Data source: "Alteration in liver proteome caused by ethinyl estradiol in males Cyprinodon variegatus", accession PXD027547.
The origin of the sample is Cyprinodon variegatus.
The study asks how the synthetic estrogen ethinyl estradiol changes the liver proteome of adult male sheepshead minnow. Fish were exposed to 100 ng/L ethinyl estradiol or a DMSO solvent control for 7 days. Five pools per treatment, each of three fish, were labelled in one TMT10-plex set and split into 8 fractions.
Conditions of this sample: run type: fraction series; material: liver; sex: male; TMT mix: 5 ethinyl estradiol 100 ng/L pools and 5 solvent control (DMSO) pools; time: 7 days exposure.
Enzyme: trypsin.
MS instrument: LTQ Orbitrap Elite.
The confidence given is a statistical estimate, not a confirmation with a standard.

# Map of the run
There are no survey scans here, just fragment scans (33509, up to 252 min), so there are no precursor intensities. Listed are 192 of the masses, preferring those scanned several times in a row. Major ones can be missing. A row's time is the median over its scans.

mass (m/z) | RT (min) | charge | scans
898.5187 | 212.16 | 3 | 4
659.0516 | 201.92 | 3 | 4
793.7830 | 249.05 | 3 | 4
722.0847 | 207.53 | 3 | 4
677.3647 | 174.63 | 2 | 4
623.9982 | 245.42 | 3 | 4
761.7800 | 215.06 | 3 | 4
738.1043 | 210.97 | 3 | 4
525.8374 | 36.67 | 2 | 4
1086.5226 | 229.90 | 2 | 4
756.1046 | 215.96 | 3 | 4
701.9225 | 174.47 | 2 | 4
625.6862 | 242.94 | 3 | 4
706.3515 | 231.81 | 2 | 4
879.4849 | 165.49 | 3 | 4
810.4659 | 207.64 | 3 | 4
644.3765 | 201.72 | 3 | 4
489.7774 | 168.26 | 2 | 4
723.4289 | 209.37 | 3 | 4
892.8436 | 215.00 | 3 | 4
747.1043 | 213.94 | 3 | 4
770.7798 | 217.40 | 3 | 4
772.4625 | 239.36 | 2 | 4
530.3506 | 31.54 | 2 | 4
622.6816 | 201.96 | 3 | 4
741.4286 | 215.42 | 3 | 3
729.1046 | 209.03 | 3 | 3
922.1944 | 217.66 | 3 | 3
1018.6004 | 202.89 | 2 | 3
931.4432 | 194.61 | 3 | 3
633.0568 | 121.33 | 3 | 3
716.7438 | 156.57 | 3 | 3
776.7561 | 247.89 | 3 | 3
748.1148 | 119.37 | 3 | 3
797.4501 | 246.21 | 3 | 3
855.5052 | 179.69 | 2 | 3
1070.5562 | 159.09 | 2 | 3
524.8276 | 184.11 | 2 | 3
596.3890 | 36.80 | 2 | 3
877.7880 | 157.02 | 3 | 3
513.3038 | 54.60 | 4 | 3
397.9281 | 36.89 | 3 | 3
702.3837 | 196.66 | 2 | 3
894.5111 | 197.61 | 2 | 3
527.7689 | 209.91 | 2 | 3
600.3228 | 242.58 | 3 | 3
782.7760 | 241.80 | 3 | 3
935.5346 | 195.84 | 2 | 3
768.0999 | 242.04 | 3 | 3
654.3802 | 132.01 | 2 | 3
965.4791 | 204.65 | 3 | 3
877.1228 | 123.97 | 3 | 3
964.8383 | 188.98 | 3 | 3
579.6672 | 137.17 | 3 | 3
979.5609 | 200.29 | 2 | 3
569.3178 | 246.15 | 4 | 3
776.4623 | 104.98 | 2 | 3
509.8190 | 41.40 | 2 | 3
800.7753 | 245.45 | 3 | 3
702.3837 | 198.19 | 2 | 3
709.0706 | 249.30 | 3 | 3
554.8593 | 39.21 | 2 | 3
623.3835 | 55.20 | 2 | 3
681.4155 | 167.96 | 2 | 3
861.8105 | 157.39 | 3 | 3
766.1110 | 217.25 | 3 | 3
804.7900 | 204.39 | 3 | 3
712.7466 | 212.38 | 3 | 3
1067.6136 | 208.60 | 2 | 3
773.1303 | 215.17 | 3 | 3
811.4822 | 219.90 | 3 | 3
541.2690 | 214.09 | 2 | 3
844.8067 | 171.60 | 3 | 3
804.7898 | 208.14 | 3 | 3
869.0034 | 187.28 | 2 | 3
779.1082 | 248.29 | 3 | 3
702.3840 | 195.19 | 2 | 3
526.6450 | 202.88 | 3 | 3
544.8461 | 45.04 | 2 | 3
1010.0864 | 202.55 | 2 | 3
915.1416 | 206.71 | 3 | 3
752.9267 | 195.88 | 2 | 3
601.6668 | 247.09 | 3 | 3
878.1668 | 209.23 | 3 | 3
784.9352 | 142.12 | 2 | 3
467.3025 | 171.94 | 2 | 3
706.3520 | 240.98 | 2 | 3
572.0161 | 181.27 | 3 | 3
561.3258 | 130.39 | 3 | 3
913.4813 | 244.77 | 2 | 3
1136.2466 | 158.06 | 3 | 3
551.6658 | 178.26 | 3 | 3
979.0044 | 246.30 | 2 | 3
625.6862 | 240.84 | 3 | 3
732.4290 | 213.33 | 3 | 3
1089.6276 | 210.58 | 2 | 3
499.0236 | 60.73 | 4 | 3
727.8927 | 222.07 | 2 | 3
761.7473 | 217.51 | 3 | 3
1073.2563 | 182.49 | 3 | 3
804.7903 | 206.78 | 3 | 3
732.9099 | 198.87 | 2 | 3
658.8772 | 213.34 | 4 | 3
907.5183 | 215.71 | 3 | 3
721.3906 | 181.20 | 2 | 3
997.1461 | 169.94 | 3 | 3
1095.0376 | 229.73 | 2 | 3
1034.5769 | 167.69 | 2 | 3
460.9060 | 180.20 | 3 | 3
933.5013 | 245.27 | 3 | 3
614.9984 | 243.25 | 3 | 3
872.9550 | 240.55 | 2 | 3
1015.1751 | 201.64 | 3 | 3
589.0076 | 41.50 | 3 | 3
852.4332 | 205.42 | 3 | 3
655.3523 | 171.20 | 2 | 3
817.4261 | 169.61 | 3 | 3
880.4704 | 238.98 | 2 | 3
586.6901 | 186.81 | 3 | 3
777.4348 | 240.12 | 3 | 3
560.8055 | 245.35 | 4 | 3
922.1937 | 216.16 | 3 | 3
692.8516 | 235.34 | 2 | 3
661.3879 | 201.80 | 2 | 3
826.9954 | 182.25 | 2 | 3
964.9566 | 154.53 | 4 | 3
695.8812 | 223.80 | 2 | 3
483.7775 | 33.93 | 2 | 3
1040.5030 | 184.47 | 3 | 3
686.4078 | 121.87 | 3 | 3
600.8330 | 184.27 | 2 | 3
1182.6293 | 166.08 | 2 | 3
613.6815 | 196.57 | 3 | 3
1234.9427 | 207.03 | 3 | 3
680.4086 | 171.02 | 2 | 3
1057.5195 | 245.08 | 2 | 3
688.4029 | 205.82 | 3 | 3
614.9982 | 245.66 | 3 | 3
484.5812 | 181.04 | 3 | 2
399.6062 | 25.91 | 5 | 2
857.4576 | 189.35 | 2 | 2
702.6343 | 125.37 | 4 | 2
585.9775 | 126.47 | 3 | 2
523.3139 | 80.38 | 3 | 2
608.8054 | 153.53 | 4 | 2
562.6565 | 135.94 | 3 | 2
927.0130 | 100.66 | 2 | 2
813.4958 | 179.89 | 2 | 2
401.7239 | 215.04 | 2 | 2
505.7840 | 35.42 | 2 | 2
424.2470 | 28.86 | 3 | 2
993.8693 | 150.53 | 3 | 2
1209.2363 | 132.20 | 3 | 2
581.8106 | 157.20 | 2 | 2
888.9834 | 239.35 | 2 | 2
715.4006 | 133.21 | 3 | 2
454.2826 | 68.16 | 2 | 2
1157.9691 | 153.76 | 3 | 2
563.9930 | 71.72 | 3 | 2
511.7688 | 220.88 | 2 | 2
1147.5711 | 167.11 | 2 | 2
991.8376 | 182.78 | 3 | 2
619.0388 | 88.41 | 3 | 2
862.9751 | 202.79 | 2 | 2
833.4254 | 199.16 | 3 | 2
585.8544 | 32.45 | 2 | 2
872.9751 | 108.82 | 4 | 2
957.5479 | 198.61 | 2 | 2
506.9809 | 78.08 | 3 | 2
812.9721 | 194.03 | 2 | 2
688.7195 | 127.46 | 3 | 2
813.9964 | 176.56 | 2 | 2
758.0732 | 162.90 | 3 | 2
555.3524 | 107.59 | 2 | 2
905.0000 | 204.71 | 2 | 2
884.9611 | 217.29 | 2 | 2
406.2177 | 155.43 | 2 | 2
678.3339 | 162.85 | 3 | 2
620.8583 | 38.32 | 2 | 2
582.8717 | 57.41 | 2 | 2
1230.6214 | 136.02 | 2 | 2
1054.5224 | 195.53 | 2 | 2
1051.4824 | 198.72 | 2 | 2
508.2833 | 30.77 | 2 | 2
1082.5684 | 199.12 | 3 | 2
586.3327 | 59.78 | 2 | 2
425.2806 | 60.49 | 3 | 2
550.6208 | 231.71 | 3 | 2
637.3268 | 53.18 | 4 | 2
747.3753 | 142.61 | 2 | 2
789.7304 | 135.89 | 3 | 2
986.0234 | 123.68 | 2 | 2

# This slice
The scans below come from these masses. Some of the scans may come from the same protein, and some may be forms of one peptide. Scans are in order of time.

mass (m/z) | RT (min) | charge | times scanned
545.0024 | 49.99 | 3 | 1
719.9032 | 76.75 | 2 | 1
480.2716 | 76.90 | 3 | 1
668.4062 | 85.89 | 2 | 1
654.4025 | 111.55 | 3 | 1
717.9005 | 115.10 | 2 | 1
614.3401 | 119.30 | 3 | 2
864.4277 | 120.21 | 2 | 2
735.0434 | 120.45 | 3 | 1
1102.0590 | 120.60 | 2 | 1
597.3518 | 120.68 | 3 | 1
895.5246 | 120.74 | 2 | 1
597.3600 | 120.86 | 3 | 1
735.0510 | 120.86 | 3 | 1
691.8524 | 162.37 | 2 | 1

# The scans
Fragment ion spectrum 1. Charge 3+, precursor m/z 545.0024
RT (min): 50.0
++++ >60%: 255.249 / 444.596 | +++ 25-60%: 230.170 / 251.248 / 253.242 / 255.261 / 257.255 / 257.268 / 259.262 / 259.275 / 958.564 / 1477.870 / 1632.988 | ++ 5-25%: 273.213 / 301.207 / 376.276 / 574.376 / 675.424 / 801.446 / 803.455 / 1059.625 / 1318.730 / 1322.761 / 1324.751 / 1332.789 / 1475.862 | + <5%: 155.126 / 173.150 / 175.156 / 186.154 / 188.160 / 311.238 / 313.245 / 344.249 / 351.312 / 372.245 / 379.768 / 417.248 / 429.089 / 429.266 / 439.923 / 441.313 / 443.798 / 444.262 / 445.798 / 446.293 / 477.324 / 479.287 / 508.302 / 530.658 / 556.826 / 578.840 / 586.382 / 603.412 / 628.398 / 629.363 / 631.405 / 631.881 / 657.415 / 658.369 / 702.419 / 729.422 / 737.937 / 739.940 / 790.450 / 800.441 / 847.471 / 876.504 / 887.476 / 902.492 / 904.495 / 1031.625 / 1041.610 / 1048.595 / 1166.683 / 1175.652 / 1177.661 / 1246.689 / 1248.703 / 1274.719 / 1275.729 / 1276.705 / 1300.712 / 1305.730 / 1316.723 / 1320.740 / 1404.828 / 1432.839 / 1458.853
Shortlist:
#1 (+229.16)-AAGK(+229.16)GDTPTK(+229.16) (very likely)
Source protein: 60S ribosomal protein L7a (A0A3Q2E8Q3)
Peak annotations: 376.28 (y1), 477.32 (y2), 574.38 (y3), 675.42 (y4), 790.45 (y5), 847.47 (y6), 1332.79 (y9), 301.21 (b1), 372.25 (b2), 429.27 (b3), 958.56 (b6), 1059.63 (b7), 578.84 (b8(2+)), 629.36 (b9(2+)), 657.42 (y4-H2O), 1041.61 (b7-H2O), 273.21 (a1), 344.25 (a2), 1031.63 (a7), 1632.99 (precursor), 230.17 (tag ion)

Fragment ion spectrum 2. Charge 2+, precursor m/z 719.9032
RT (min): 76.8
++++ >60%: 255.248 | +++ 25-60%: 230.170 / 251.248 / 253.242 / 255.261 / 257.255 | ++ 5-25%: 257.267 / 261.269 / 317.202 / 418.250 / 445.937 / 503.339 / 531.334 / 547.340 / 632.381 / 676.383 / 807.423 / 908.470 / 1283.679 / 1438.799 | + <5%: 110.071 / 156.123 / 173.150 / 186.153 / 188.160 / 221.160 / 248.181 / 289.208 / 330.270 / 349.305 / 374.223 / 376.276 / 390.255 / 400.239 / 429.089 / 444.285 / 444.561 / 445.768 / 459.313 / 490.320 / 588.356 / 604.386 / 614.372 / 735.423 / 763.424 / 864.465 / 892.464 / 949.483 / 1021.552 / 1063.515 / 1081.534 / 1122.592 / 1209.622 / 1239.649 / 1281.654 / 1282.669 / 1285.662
Shortlist:
#1 (+229.16)-STLTMEGNK(+229.16) (near certain)
Source protein: Cellular retinoic acid-binding protein 1 (A0A3Q2DP56)
Peak annotations: 376.28 (y1), 490.32 (y2), 547.34 (y3), 676.38 (y4), 807.42 (y5), 908.47 (y6), 1021.55 (y7), 1122.59 (y8), 317.20 (b1), 418.25 (b2), 531.33 (b3), 632.38 (b4), 763.42 (b5), 892.46 (b6), 949.48 (b7), 400.24 (b2-H2O), 614.37 (b4-H2O), 289.21 (a1), 390.26 (a2), 503.34 (a3), 604.39 (a4), 735.42 (a5), 864.47 (a6), 1438.80 (precursor), 230.17 (tag ion)

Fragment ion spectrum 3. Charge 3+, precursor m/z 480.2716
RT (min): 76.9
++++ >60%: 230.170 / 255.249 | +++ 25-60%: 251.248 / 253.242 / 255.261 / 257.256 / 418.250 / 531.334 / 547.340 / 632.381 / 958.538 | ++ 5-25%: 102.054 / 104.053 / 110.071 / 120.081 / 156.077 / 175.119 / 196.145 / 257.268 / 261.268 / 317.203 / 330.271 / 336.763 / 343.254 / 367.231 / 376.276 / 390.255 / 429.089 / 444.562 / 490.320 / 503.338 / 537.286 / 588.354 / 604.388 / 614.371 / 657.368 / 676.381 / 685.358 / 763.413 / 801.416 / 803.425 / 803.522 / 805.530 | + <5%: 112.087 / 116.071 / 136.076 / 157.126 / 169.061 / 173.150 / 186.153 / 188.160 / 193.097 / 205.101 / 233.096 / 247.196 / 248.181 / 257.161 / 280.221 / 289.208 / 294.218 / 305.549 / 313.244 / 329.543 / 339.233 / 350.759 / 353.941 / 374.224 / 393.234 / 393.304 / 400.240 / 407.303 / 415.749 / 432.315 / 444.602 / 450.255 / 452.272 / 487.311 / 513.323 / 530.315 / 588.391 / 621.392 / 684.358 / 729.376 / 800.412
Same neutral mass as scan 2, in a different charge state and at about the same time. Recurring here: that scan's b1, b2, b3, b4, y1, y2, y3 and y4.
Shortlist:
#1 (+229.16)-STLTMEGNK(+229.16) (near certain)
Source protein: Cellular retinoic acid-binding protein 1 (A0A3Q2DP56)
Peak annotations: 376.28 (y1), 490.32 (y2), 547.34 (y3), 676.38 (y4), 317.20 (b1), 418.25 (b2), 531.33 (b3), 632.38 (b4), 530.32 (y3-NH3), 400.24 (b2-H2O), 513.32 (b3-H2O), 614.37 (b4-H2O), 289.21 (a1), 390.26 (a2), 503.34 (a3), 604.39 (a4), 102.05 (Imm-E), 104.05 (Imm-M), 230.17 (tag ion)

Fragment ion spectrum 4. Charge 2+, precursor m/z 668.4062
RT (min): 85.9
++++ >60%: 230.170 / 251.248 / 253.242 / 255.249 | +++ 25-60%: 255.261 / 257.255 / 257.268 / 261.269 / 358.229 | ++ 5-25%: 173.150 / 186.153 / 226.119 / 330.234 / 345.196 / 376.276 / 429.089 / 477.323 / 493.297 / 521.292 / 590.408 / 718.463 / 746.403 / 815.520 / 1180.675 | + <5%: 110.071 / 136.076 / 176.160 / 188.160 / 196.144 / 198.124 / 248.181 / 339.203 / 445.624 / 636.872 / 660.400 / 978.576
Shortlist:
#1 (+229.16)-QYPQLTK(+229.16) (near certain)
Source protein: NADH dehydrogenase [ubiquinone] 1 beta subcomplex subunit 2, mitochondrial (A0A3Q2GP45)
Peak annotations: 376.28 (y1), 477.32 (y2), 590.41 (y3), 718.46 (y4), 815.52 (y5), 978.58 (y6), 358.23 (b1), 521.29 (b2), 746.40 (b4), 330.23 (a1), 493.30 (a2), 339.20 (internal PQL), 136.08 (Imm-Y), 230.17 (tag ion)

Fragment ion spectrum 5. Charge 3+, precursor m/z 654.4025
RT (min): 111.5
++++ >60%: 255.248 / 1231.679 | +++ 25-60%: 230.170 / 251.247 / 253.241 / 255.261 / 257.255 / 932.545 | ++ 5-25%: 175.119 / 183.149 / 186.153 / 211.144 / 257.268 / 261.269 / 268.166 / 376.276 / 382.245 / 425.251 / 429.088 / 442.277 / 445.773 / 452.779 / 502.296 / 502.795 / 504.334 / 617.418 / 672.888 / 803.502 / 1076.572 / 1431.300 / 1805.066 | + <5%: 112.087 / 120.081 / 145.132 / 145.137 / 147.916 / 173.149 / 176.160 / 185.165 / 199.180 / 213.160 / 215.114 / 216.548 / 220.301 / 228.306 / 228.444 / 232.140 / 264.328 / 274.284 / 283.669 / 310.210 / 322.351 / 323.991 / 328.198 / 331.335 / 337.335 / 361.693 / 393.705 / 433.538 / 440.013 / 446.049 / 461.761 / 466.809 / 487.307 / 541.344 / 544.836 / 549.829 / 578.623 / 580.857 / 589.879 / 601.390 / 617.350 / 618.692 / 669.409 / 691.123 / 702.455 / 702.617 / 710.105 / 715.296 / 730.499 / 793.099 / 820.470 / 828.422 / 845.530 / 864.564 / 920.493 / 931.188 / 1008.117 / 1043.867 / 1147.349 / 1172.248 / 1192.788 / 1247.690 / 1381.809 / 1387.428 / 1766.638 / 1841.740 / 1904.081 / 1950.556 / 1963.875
Shortlist:
#1 (+229.16)-TK(+229.16)DEALDLIQK(+229.16) (near certain)
Source protein: Peptidyl-prolyl cis-trans isomerase (A0A3Q2GIR7)
Peak annotations: 376.28 (y1), 504.33 (y2), 617.42 (y3), 730.50 (y4), 845.53 (y5), 803.50 (b3), 932.55 (b4), 502.30 (b5(2+)), 672.89 (b8(2+)), 487.31 (y2-NH3), 549.83 (b6-H2O(2+)), 230.17 (tag ion)

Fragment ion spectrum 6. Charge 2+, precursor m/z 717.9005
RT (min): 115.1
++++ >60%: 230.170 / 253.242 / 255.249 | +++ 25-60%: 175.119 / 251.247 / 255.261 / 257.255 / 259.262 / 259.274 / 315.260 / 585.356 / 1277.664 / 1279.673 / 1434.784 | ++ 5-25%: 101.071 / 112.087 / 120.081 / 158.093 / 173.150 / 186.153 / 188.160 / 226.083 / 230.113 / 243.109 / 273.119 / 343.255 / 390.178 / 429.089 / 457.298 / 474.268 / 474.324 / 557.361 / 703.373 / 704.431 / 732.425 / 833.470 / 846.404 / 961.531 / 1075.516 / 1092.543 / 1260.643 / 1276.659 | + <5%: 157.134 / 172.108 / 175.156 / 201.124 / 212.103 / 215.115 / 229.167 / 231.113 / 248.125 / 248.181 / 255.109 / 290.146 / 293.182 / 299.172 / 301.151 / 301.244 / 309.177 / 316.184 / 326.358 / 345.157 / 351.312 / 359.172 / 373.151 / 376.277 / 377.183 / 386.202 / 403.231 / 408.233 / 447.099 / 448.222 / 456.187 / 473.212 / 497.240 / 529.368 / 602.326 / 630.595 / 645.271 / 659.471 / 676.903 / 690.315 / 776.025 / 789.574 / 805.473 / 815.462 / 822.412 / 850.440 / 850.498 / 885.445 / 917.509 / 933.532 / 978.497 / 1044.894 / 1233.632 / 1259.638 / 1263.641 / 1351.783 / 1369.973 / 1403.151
Shortlist:
#1 (+229.16)-INQFTQALDR (near certain)
Source protein: 60S ribosomal protein L7a (A0A3Q2E8Q3)
Peak annotations: 175.12 (y1), 290.15 (y2), 403.23 (y3), 474.27 (y4), 602.33 (y5), 703.37 (y6), 850.44 (y7), 978.50 (y8), 1092.54 (y9), 343.26 (b1), 457.30 (b2), 585.36 (b3), 732.43 (b4), 833.47 (b5), 961.53 (b6), 158.09 (y1-NH3), 273.12 (y2-NH3), 386.20 (y3-NH3), 1075.52 (y9-NH3), 815.46 (b5-H2O), 315.26 (a1), 557.36 (a3), 704.43 (a4), 805.47 (a5), 933.53 (a6), 1434.78 (precursor), 301.15 (internal TQA), 359.17 (internal QFT-H2O), 377.18 (internal QFT), 390.18 (internal NQF), 448.22 (internal FTQA), 101.07 (Imm-Q), 112.09 (Imm-R-NH3), 120.08 (Imm-F), 230.17 (tag ion)

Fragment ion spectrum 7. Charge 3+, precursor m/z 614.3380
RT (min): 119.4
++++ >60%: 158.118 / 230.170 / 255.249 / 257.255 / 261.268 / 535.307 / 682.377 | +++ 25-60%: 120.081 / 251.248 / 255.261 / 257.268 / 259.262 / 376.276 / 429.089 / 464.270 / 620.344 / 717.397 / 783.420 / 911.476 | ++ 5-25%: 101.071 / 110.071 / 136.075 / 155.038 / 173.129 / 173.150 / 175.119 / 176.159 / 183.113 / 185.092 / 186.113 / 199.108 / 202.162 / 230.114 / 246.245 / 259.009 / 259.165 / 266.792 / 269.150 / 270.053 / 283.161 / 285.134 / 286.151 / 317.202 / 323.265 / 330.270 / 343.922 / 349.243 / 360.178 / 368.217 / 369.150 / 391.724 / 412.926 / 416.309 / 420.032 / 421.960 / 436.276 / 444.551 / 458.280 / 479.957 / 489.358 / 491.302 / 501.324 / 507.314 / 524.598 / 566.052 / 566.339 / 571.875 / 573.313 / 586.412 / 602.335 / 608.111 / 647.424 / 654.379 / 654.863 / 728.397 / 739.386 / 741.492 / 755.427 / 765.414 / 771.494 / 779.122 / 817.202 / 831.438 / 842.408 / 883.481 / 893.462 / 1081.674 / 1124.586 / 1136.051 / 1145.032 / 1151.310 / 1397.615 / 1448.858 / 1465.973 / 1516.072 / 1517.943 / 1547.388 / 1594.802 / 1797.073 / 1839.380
Shortlist:
#1 (+229.16)-SFAFTQVNPEDK(+229.16) (very likely)
Source protein: 60S ribosomal protein L7a (A0A3Q2E8Q3)
Peak annotations: 376.28 (y1), 491.30 (y2), 620.34 (y3), 717.40 (y4), 831.44 (y5), 317.20 (b1), 464.27 (b2), 535.31 (b3), 682.38 (b4), 783.42 (b5), 911.48 (b6), 1124.59 (b8), 602.34 (y3-H2O), 765.41 (b5-H2O), 893.46 (b6-H2O), 436.28 (a2), 507.31 (a3), 654.38 (a4), 755.43 (a5), 883.48 (a6), 101.07 (Imm-Q), 120.08 (Imm-F), 230.17 (tag ion)

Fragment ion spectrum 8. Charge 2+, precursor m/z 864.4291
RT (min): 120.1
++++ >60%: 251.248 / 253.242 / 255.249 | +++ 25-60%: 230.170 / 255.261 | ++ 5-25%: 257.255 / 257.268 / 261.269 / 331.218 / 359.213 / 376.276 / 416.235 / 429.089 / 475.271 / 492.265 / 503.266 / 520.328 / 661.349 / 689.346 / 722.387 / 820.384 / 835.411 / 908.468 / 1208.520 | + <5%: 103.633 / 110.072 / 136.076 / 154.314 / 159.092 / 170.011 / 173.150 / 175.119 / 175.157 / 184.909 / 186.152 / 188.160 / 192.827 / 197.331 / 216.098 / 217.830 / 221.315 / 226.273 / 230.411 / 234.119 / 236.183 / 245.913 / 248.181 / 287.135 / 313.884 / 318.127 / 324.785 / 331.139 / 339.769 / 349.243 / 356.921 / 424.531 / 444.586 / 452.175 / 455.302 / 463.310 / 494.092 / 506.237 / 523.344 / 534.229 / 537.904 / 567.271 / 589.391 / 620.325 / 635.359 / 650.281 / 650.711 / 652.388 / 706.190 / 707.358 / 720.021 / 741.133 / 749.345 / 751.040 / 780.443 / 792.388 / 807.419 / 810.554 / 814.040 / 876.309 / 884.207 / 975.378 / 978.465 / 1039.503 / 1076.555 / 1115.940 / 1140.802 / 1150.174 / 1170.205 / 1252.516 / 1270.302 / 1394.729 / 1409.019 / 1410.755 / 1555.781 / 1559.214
Shortlist:
#1 (+229.16)-EGSWMWSDGSK(+229.16) (near certain)
Source protein: C-type lectin domain-containing protein (A0A3Q2FQE6)
Peak annotations: 376.28 (y1), 463.31 (y2), 520.33 (y3), 635.36 (y4), 722.39 (y5), 908.47 (y6), 1039.50 (y7), 359.21 (b1), 416.24 (b2), 503.27 (b3), 689.35 (b4), 820.38 (b5), 1208.52 (b8), 331.22 (a1), 475.27 (a3), 661.35 (a4), 792.39 (a5), 159.09 (Imm-W), 230.17 (tag ion)

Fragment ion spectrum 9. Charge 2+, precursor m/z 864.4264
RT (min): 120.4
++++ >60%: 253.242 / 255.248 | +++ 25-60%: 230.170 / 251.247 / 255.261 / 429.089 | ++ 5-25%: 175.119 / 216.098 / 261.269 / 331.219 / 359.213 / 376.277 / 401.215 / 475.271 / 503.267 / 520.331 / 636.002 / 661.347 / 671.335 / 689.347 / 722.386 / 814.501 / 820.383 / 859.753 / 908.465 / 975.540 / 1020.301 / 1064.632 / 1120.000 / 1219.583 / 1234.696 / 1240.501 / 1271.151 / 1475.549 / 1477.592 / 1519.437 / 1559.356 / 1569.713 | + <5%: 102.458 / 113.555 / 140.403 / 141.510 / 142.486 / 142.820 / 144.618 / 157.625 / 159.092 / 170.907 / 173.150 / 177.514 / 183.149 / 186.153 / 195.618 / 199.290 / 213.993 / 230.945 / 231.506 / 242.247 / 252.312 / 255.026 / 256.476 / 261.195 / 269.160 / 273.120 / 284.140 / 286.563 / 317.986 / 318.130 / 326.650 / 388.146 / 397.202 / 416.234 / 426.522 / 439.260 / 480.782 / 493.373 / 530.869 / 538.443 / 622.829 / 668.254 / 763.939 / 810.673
Same precursor as scan 8 and at about the same time. Recurring here: scan 8's b2, b3, b4, b5, y1, y3, y5 and y6.
Shortlist:
#1 (+229.16)-EGSWMWSDGSK(+229.16) (very likely)
Source protein: C-type lectin domain-containing protein (A0A3Q2FQE6)
Peak annotations: 376.28 (y1), 520.33 (y3), 722.39 (y5), 908.47 (y6), 359.21 (b1), 416.23 (b2), 503.27 (b3), 689.35 (b4), 820.38 (b5), 671.34 (b4-H2O), 331.22 (a1), 475.27 (a3), 661.35 (a4), 159.09 (Imm-W), 230.17 (tag ion)

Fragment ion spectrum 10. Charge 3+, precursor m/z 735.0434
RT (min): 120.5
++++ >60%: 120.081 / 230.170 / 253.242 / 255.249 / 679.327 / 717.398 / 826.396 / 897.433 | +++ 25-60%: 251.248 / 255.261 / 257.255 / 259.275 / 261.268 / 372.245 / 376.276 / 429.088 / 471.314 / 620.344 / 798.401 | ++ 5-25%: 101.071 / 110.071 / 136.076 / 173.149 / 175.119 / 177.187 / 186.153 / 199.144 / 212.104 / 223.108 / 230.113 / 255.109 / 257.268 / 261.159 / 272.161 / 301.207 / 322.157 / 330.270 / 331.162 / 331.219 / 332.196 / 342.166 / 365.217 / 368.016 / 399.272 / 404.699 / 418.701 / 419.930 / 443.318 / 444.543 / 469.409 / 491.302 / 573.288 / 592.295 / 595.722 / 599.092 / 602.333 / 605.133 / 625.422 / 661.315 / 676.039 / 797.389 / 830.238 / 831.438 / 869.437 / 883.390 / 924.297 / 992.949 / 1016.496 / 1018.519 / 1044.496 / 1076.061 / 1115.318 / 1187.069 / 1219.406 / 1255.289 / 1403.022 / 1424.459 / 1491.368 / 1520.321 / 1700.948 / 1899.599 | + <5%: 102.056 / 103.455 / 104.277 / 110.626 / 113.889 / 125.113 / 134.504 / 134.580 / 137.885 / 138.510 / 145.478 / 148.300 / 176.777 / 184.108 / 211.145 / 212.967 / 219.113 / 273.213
Compared with scan 7, this peptide measures about 362.12 Da heavier. The peaks in common include that scan's y1, y2, y3, y4 and y5. Moved by the same mass: that scan's b1 to 679.33 (b4 here), b2 to 826.40 (b5 here), b3 to 897.43 (b6 here), b4 to 1044.50 (b7 here).
Shortlist:
#1 (+229.16)-TC(+57.02)TSFAFTQVNPEDK(+229.16) (near certain)
Source protein: 60S ribosomal protein L7a (A0A3Q2E8Q3)
Peak annotations: 376.28 (y1), 491.30 (y2), 620.34 (y3), 717.40 (y4), 831.44 (y5), 331.22 (b1), 592.30 (b3), 679.33 (b4), 826.40 (b5), 897.43 (b6), 1044.50 (b7), 602.33 (y3-H2O), 661.32 (b4-H2O), 798.40 (a5), 869.44 (a6), 101.07 (Imm-Q), 102.06 (Imm-E), 120.08 (Imm-F), 230.17 (tag ion)

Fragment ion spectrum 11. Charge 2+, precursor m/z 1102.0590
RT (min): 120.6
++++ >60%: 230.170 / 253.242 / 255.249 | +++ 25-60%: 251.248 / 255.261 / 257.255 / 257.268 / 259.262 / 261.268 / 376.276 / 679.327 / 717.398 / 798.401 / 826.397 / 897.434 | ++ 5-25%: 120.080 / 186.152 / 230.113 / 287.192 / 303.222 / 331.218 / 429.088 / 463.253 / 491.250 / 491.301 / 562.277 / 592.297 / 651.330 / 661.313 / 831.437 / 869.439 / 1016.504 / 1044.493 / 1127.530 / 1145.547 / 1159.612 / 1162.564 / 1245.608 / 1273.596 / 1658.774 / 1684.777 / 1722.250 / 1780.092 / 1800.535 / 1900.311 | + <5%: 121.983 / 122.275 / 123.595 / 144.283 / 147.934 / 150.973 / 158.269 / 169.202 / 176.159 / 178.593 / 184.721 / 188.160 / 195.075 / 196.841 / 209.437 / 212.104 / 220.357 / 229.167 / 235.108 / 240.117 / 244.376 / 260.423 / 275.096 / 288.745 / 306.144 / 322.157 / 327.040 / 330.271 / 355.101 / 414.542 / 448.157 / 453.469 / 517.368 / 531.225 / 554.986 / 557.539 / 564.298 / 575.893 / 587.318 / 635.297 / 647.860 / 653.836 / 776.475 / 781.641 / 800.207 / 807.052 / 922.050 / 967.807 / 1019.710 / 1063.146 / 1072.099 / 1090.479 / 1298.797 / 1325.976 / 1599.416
Same neutral mass as scan 10, at another charge and at about the same time. Recurring here: scan 10's b4, b5, b6, b7, y1, y2, y4 and y5.
Shortlist:
#1 (+229.16)-TC(+57.02)TSFAFTQVNPEDK(+229.16) (near certain)
Source protein: 60S ribosomal protein L7a (A0A3Q2E8Q3)
Peak annotations: 376.28 (y1), 491.30 (y2), 717.40 (y4), 831.44 (y5), 1159.61 (y8), 653.84 (y9(2+)), 331.22 (b1), 491.25 (b2), 592.30 (b3), 679.33 (b4), 826.40 (b5), 897.43 (b6), 1044.49 (b7), 1145.55 (b8), 1273.60 (b9), 661.31 (b4-H2O), 1127.53 (b8-H2O), 303.22 (a1), 463.25 (a2), 564.30 (a3), 651.33 (a4), 798.40 (a5), 869.44 (a6), 1016.50 (a7), 1245.61 (a9), 306.14 (internal SFA), 120.08 (Imm-F), 230.17 (tag ion)

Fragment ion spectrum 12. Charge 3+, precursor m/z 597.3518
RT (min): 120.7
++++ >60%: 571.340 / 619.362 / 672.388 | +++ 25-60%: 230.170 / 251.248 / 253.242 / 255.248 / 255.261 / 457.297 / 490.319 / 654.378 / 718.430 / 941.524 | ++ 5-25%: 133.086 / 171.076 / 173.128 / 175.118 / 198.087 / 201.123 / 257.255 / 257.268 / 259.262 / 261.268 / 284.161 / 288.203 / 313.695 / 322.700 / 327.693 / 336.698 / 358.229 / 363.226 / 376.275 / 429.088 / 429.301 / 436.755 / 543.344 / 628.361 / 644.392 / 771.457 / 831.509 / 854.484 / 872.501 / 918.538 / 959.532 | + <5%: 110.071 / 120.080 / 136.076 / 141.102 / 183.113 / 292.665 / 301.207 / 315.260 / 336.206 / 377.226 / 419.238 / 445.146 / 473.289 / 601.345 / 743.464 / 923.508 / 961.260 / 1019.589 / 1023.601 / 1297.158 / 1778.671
Shortlist:
#1 (+229.16)-AGVNTVTSLVENK(+229.16) (near certain)
Source protein: 60S ribosomal protein L7a (A0A3Q2E8Q3)
Peak annotations: 376.28 (y1), 490.32 (y2), 619.36 (y3), 718.43 (y4), 831.51 (y5), 918.54 (y6), 1019.59 (y7), 301.21 (b1), 358.23 (b2), 457.30 (b3), 571.34 (b4), 672.39 (b5), 771.46 (b6), 872.50 (b7), 959.53 (b8), 473.29 (y2-NH3), 601.35 (y3-H2O), 654.38 (b5-H2O), 941.52 (b8-H2O), 429.30 (a3), 543.34 (a4), 644.39 (a5), 743.46 (a6), 173.13 (internal TV-CO), 183.11 (internal TV-H2O), 201.12 (internal TV), 230.17 (tag ion)

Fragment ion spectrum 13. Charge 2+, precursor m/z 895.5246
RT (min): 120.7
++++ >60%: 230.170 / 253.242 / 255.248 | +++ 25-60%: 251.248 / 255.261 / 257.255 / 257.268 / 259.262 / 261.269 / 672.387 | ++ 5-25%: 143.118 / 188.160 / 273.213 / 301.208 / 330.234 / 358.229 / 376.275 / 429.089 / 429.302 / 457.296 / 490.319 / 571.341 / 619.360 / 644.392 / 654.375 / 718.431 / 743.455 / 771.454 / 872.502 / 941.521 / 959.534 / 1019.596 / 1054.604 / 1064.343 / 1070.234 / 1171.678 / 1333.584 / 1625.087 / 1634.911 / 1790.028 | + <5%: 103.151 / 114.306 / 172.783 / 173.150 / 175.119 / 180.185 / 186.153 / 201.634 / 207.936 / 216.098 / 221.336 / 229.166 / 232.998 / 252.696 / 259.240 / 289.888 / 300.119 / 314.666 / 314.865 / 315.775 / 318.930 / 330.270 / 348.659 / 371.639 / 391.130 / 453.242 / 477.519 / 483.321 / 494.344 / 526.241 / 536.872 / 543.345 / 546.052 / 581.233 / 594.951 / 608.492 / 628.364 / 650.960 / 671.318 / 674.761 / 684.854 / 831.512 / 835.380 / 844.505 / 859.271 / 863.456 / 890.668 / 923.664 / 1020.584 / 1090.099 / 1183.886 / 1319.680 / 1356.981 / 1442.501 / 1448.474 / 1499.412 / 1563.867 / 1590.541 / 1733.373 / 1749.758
Same neutral mass as scan 12, at another charge and at about the same time. Shared peaks include that scan's b7, b8, y1, y2, y3, y4, y5 and y7.
Shortlist:
#1 (+229.16)-AGVNTVTSLVENK(+229.16) (near certain)
Source protein: 60S ribosomal protein L7a (A0A3Q2E8Q3)
Peak annotations: 376.28 (y1), 490.32 (y2), 619.36 (y3), 718.43 (y4), 831.51 (y5), 1019.60 (y7), 301.21 (b1), 358.23 (b2), 457.30 (b3), 571.34 (b4), 672.39 (b5), 771.45 (b6), 872.50 (b7), 959.53 (b8), 1171.68 (b10), 654.38 (b5-H2O), 941.52 (b8-H2O), 1054.60 (b9-H2O), 273.21 (a1), 330.23 (a2), 429.30 (a3), 543.35 (a4), 644.39 (a5), 844.51 (a7), 230.17 (tag ion)

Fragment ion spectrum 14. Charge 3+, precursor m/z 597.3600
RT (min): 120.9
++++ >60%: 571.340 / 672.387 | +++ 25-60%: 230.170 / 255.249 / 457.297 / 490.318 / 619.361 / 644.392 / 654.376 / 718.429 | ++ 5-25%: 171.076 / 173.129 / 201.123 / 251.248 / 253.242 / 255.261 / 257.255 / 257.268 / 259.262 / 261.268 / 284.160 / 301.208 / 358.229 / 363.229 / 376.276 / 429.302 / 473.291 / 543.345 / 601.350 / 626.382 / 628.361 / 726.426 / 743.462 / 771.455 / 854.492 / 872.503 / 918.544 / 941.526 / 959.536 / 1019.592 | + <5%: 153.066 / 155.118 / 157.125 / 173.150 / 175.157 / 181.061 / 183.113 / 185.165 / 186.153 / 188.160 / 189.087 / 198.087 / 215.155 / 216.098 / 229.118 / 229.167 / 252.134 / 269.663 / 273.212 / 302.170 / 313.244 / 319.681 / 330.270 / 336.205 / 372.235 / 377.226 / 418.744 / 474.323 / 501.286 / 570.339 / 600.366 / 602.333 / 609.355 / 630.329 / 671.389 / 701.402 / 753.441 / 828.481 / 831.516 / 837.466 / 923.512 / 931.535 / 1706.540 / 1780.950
Same neutral mass as scan 13, at another charge and at about the same time. The peaks in common include that scan's b7, b8, y1, y2, y3, y4, y5 and y7.
Shortlist:
#1 (+229.16)-AGVNTVTSLVENK(+229.16) (very likely)
Source protein: 60S ribosomal protein L7a (A0A3Q2E8Q3)
Peak annotations: 376.28 (y1), 490.32 (y2), 619.36 (y3), 718.43 (y4), 831.52 (y5), 918.54 (y6), 1019.59 (y7), 301.21 (b1), 358.23 (b2), 457.30 (b3), 571.34 (b4), 672.39 (b5), 771.46 (b6), 872.50 (b7), 959.54 (b8), 473.29 (y2-NH3), 601.35 (y3-H2O), 602.33 (y3-NH3), 701.40 (y4-NH3), 654.38 (b5-H2O), 753.44 (b6-H2O), 854.49 (b7-H2O), 941.53 (b8-H2O), 273.21 (a1), 429.30 (a3), 543.35 (a4), 644.39 (a5), 743.46 (a6), 931.54 (a8), 171.08 (internal TS-H2O), 173.13 (internal TV-CO), 183.11 (internal TV-H2O), 189.09 (internal TS), 198.09 (internal NT-H2O), 201.12 (internal TV), 216.10 (internal NT), 229.12 (internal VE), 284.16 (internal TVT-H2O), 302.17 (internal TVT), 230.17 (tag ion)

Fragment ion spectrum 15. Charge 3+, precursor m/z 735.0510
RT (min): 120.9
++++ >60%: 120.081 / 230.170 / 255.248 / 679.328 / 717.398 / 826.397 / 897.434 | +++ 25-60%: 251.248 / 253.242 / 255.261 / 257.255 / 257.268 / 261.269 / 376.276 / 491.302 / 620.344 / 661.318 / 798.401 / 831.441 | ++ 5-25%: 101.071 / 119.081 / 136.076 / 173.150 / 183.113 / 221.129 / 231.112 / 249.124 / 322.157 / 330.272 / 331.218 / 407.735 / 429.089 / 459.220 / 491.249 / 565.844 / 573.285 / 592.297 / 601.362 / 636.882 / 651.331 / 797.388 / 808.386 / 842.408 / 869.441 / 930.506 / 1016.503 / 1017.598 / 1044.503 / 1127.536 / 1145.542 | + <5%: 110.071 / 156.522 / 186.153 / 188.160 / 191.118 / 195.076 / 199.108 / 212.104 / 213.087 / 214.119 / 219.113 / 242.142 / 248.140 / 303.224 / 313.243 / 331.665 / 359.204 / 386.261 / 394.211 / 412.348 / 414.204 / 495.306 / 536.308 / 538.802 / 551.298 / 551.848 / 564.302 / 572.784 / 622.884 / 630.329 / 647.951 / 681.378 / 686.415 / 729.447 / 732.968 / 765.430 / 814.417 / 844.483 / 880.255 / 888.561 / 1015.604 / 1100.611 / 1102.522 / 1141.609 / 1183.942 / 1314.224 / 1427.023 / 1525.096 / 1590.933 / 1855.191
The same precursor as scan 10 and at about the same time. Recurring here: scan 10's b5, b6, b7, y1, y2, y3, y4 and y5.
Shortlist:
#1 (+229.16)-TC(+57.02)TSFAFTQVNPEDK(+229.16) (very likely)
Source protein: 60S ribosomal protein L7a (A0A3Q2E8Q3)
Peak annotations: 376.28 (y1), 491.30 (y2), 620.34 (y3), 717.40 (y4), 359.20 (y4(2+)), 831.44 (y5), 930.51 (y6), 331.22 (b1), 491.25 (b2), 592.30 (b3), 679.33 (b4), 826.40 (b5), 897.43 (b6), 1044.50 (b7), 1145.54 (b8), 814.42 (y5-NH3), 1141.61 (y8-H2O), 661.32 (b4-H2O), 808.39 (b5-H2O), 1127.54 (b8-H2O), 303.22 (a1), 564.30 (a3), 651.33 (a4), 798.40 (a5), 869.44 (a6), 1016.50 (a7), 191.12 (internal FA-CO), 212.10 (internal NP), 214.12 (internal VN), 219.11 (internal FA), 221.13 (internal FT-CO), 231.11 (internal FT-H2O), 249.12 (internal FT), 101.07 (Imm-Q), 120.08 (Imm-F), 230.17 (tag ion)

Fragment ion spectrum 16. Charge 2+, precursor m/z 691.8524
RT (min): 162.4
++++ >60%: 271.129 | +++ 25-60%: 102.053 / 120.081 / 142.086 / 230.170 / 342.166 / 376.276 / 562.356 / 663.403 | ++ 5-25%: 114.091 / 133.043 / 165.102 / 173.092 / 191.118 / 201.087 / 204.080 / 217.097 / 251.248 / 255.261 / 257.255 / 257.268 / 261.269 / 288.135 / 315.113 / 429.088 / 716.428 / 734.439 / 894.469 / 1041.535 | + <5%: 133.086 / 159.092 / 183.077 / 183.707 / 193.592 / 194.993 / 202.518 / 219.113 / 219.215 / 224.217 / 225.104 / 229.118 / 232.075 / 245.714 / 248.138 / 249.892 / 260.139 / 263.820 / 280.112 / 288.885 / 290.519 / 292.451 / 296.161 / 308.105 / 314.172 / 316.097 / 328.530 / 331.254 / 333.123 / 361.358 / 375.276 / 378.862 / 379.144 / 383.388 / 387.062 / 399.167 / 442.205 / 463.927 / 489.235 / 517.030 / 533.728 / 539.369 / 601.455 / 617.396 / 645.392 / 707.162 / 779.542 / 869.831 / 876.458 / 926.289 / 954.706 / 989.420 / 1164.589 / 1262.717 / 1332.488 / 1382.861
Shortlist:
#1 (+42.01)-VEAFC(+57.02)ATWK(+229.16) (near certain)
Source protein: Cellular retinoic acid-binding protein 1 (A0A3Q2DP56)
Peak annotations: 376.28 (y1), 562.36 (y2), 663.40 (y3), 734.44 (y4), 894.47 (y5), 1041.54 (y6), 142.09 (b1), 271.13 (b2), 342.17 (b3), 489.24 (b4), 645.39 (y3-H2O), 716.43 (y4-H2O), 876.46 (y5-H2O), 989.42 (b8-H2O), 114.09 (a1), 314.17 (a3), 173.09 (internal AT), 183.08 (internal EA-H2O), 191.12 (internal AF-CO), 201.09 (internal EA), 204.08 (internal C(+57.02)A-CO), 219.11 (internal AF), 232.08 (internal C(+57.02)A), 260.14 (internal TW-CO), 280.11 (internal FC(+57.02)-CO), 288.14 (internal TW), 308.11 (internal FC(+57.02)), 315.11 (internal C(+57.02)AT-H2O), 333.12 (internal C(+57.02)AT), 379.14 (internal AFC(+57.02)), 120.08 (Imm-F), 133.04 (Imm-C(cam)), 159.09 (Imm-W), 230.17 (tag ion)

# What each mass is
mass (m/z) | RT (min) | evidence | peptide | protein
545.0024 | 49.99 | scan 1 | (+229.16)-AAGK(+229.16)GDTPTK(+229.16) | 60S ribosomal protein L7a (A0A3Q2E8Q3)
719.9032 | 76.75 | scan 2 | (+229.16)-STLTMEGNK(+229.16) | Cellular retinoic acid-binding protein 1 (A0A3Q2DP56)
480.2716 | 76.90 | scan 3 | (+229.16)-STLTMEGNK(+229.16) | Cellular retinoic acid-binding protein 1 (A0A3Q2DP56)
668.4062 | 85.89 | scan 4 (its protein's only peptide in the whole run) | (+229.16)-QYPQLTK(+229.16) | NADH dehydrogenase [ubiquinone] 1 beta subcomplex subunit 2, mitochondrial (A0A3Q2GP45) (rests on one peptide)
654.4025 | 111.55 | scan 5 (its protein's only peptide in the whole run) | (+229.16)-TK(+229.16)DEALDLIQK(+229.16) | Peptidyl-prolyl cis-trans isomerase (A0A3Q2GIR7) (rests on one peptide)
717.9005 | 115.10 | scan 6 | (+229.16)-INQFTQALDR | 60S ribosomal protein L7a (A0A3Q2E8Q3)
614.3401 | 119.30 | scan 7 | (+229.16)-SFAFTQVNPEDK(+229.16) | 60S ribosomal protein L7a (A0A3Q2E8Q3)
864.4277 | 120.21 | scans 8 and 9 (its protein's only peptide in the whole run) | (+229.16)-EGSWMWSDGSK(+229.16) | C-type lectin domain-containing protein (A0A3Q2FQE6) (rests on one peptide)
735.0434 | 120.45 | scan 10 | (+229.16)-TC(+57.02)TSFAFTQVNPEDK(+229.16) | 60S ribosomal protein L7a (A0A3Q2E8Q3)
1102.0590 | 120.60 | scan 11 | (+229.16)-TC(+57.02)TSFAFTQVNPEDK(+229.16) | 60S ribosomal protein L7a (A0A3Q2E8Q3)
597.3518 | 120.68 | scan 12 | (+229.16)-AGVNTVTSLVENK(+229.16) | 60S ribosomal protein L7a (A0A3Q2E8Q3)
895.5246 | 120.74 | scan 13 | (+229.16)-AGVNTVTSLVENK(+229.16) | 60S ribosomal protein L7a (A0A3Q2E8Q3)
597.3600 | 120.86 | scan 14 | (+229.16)-AGVNTVTSLVENK(+229.16) | 60S ribosomal protein L7a (A0A3Q2E8Q3)
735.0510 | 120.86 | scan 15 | (+229.16)-TC(+57.02)TSFAFTQVNPEDK(+229.16) | 60S ribosomal protein L7a (A0A3Q2E8Q3)
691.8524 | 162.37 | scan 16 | (+42.01)-VEAFC(+57.02)ATWK(+229.16) | Cellular retinoic acid-binding protein 1 (A0A3Q2DP56)

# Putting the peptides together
- Scans 1, 6, 7, 10, 11, 12, 13, 14 and 15: 5 peptides of 60S ribosomal protein L7a (A0A3Q2E8Q3). These scans cover residues 88-97, 130-139, 146-158 and 206-220 of its 274 residues.
- Scans 2, 3 and 16: 2 peptides of Cellular retinoic acid-binding protein 1 (A0A3Q2DP56). These scans cover residues 2-10 and 83-91 of its 132 residues.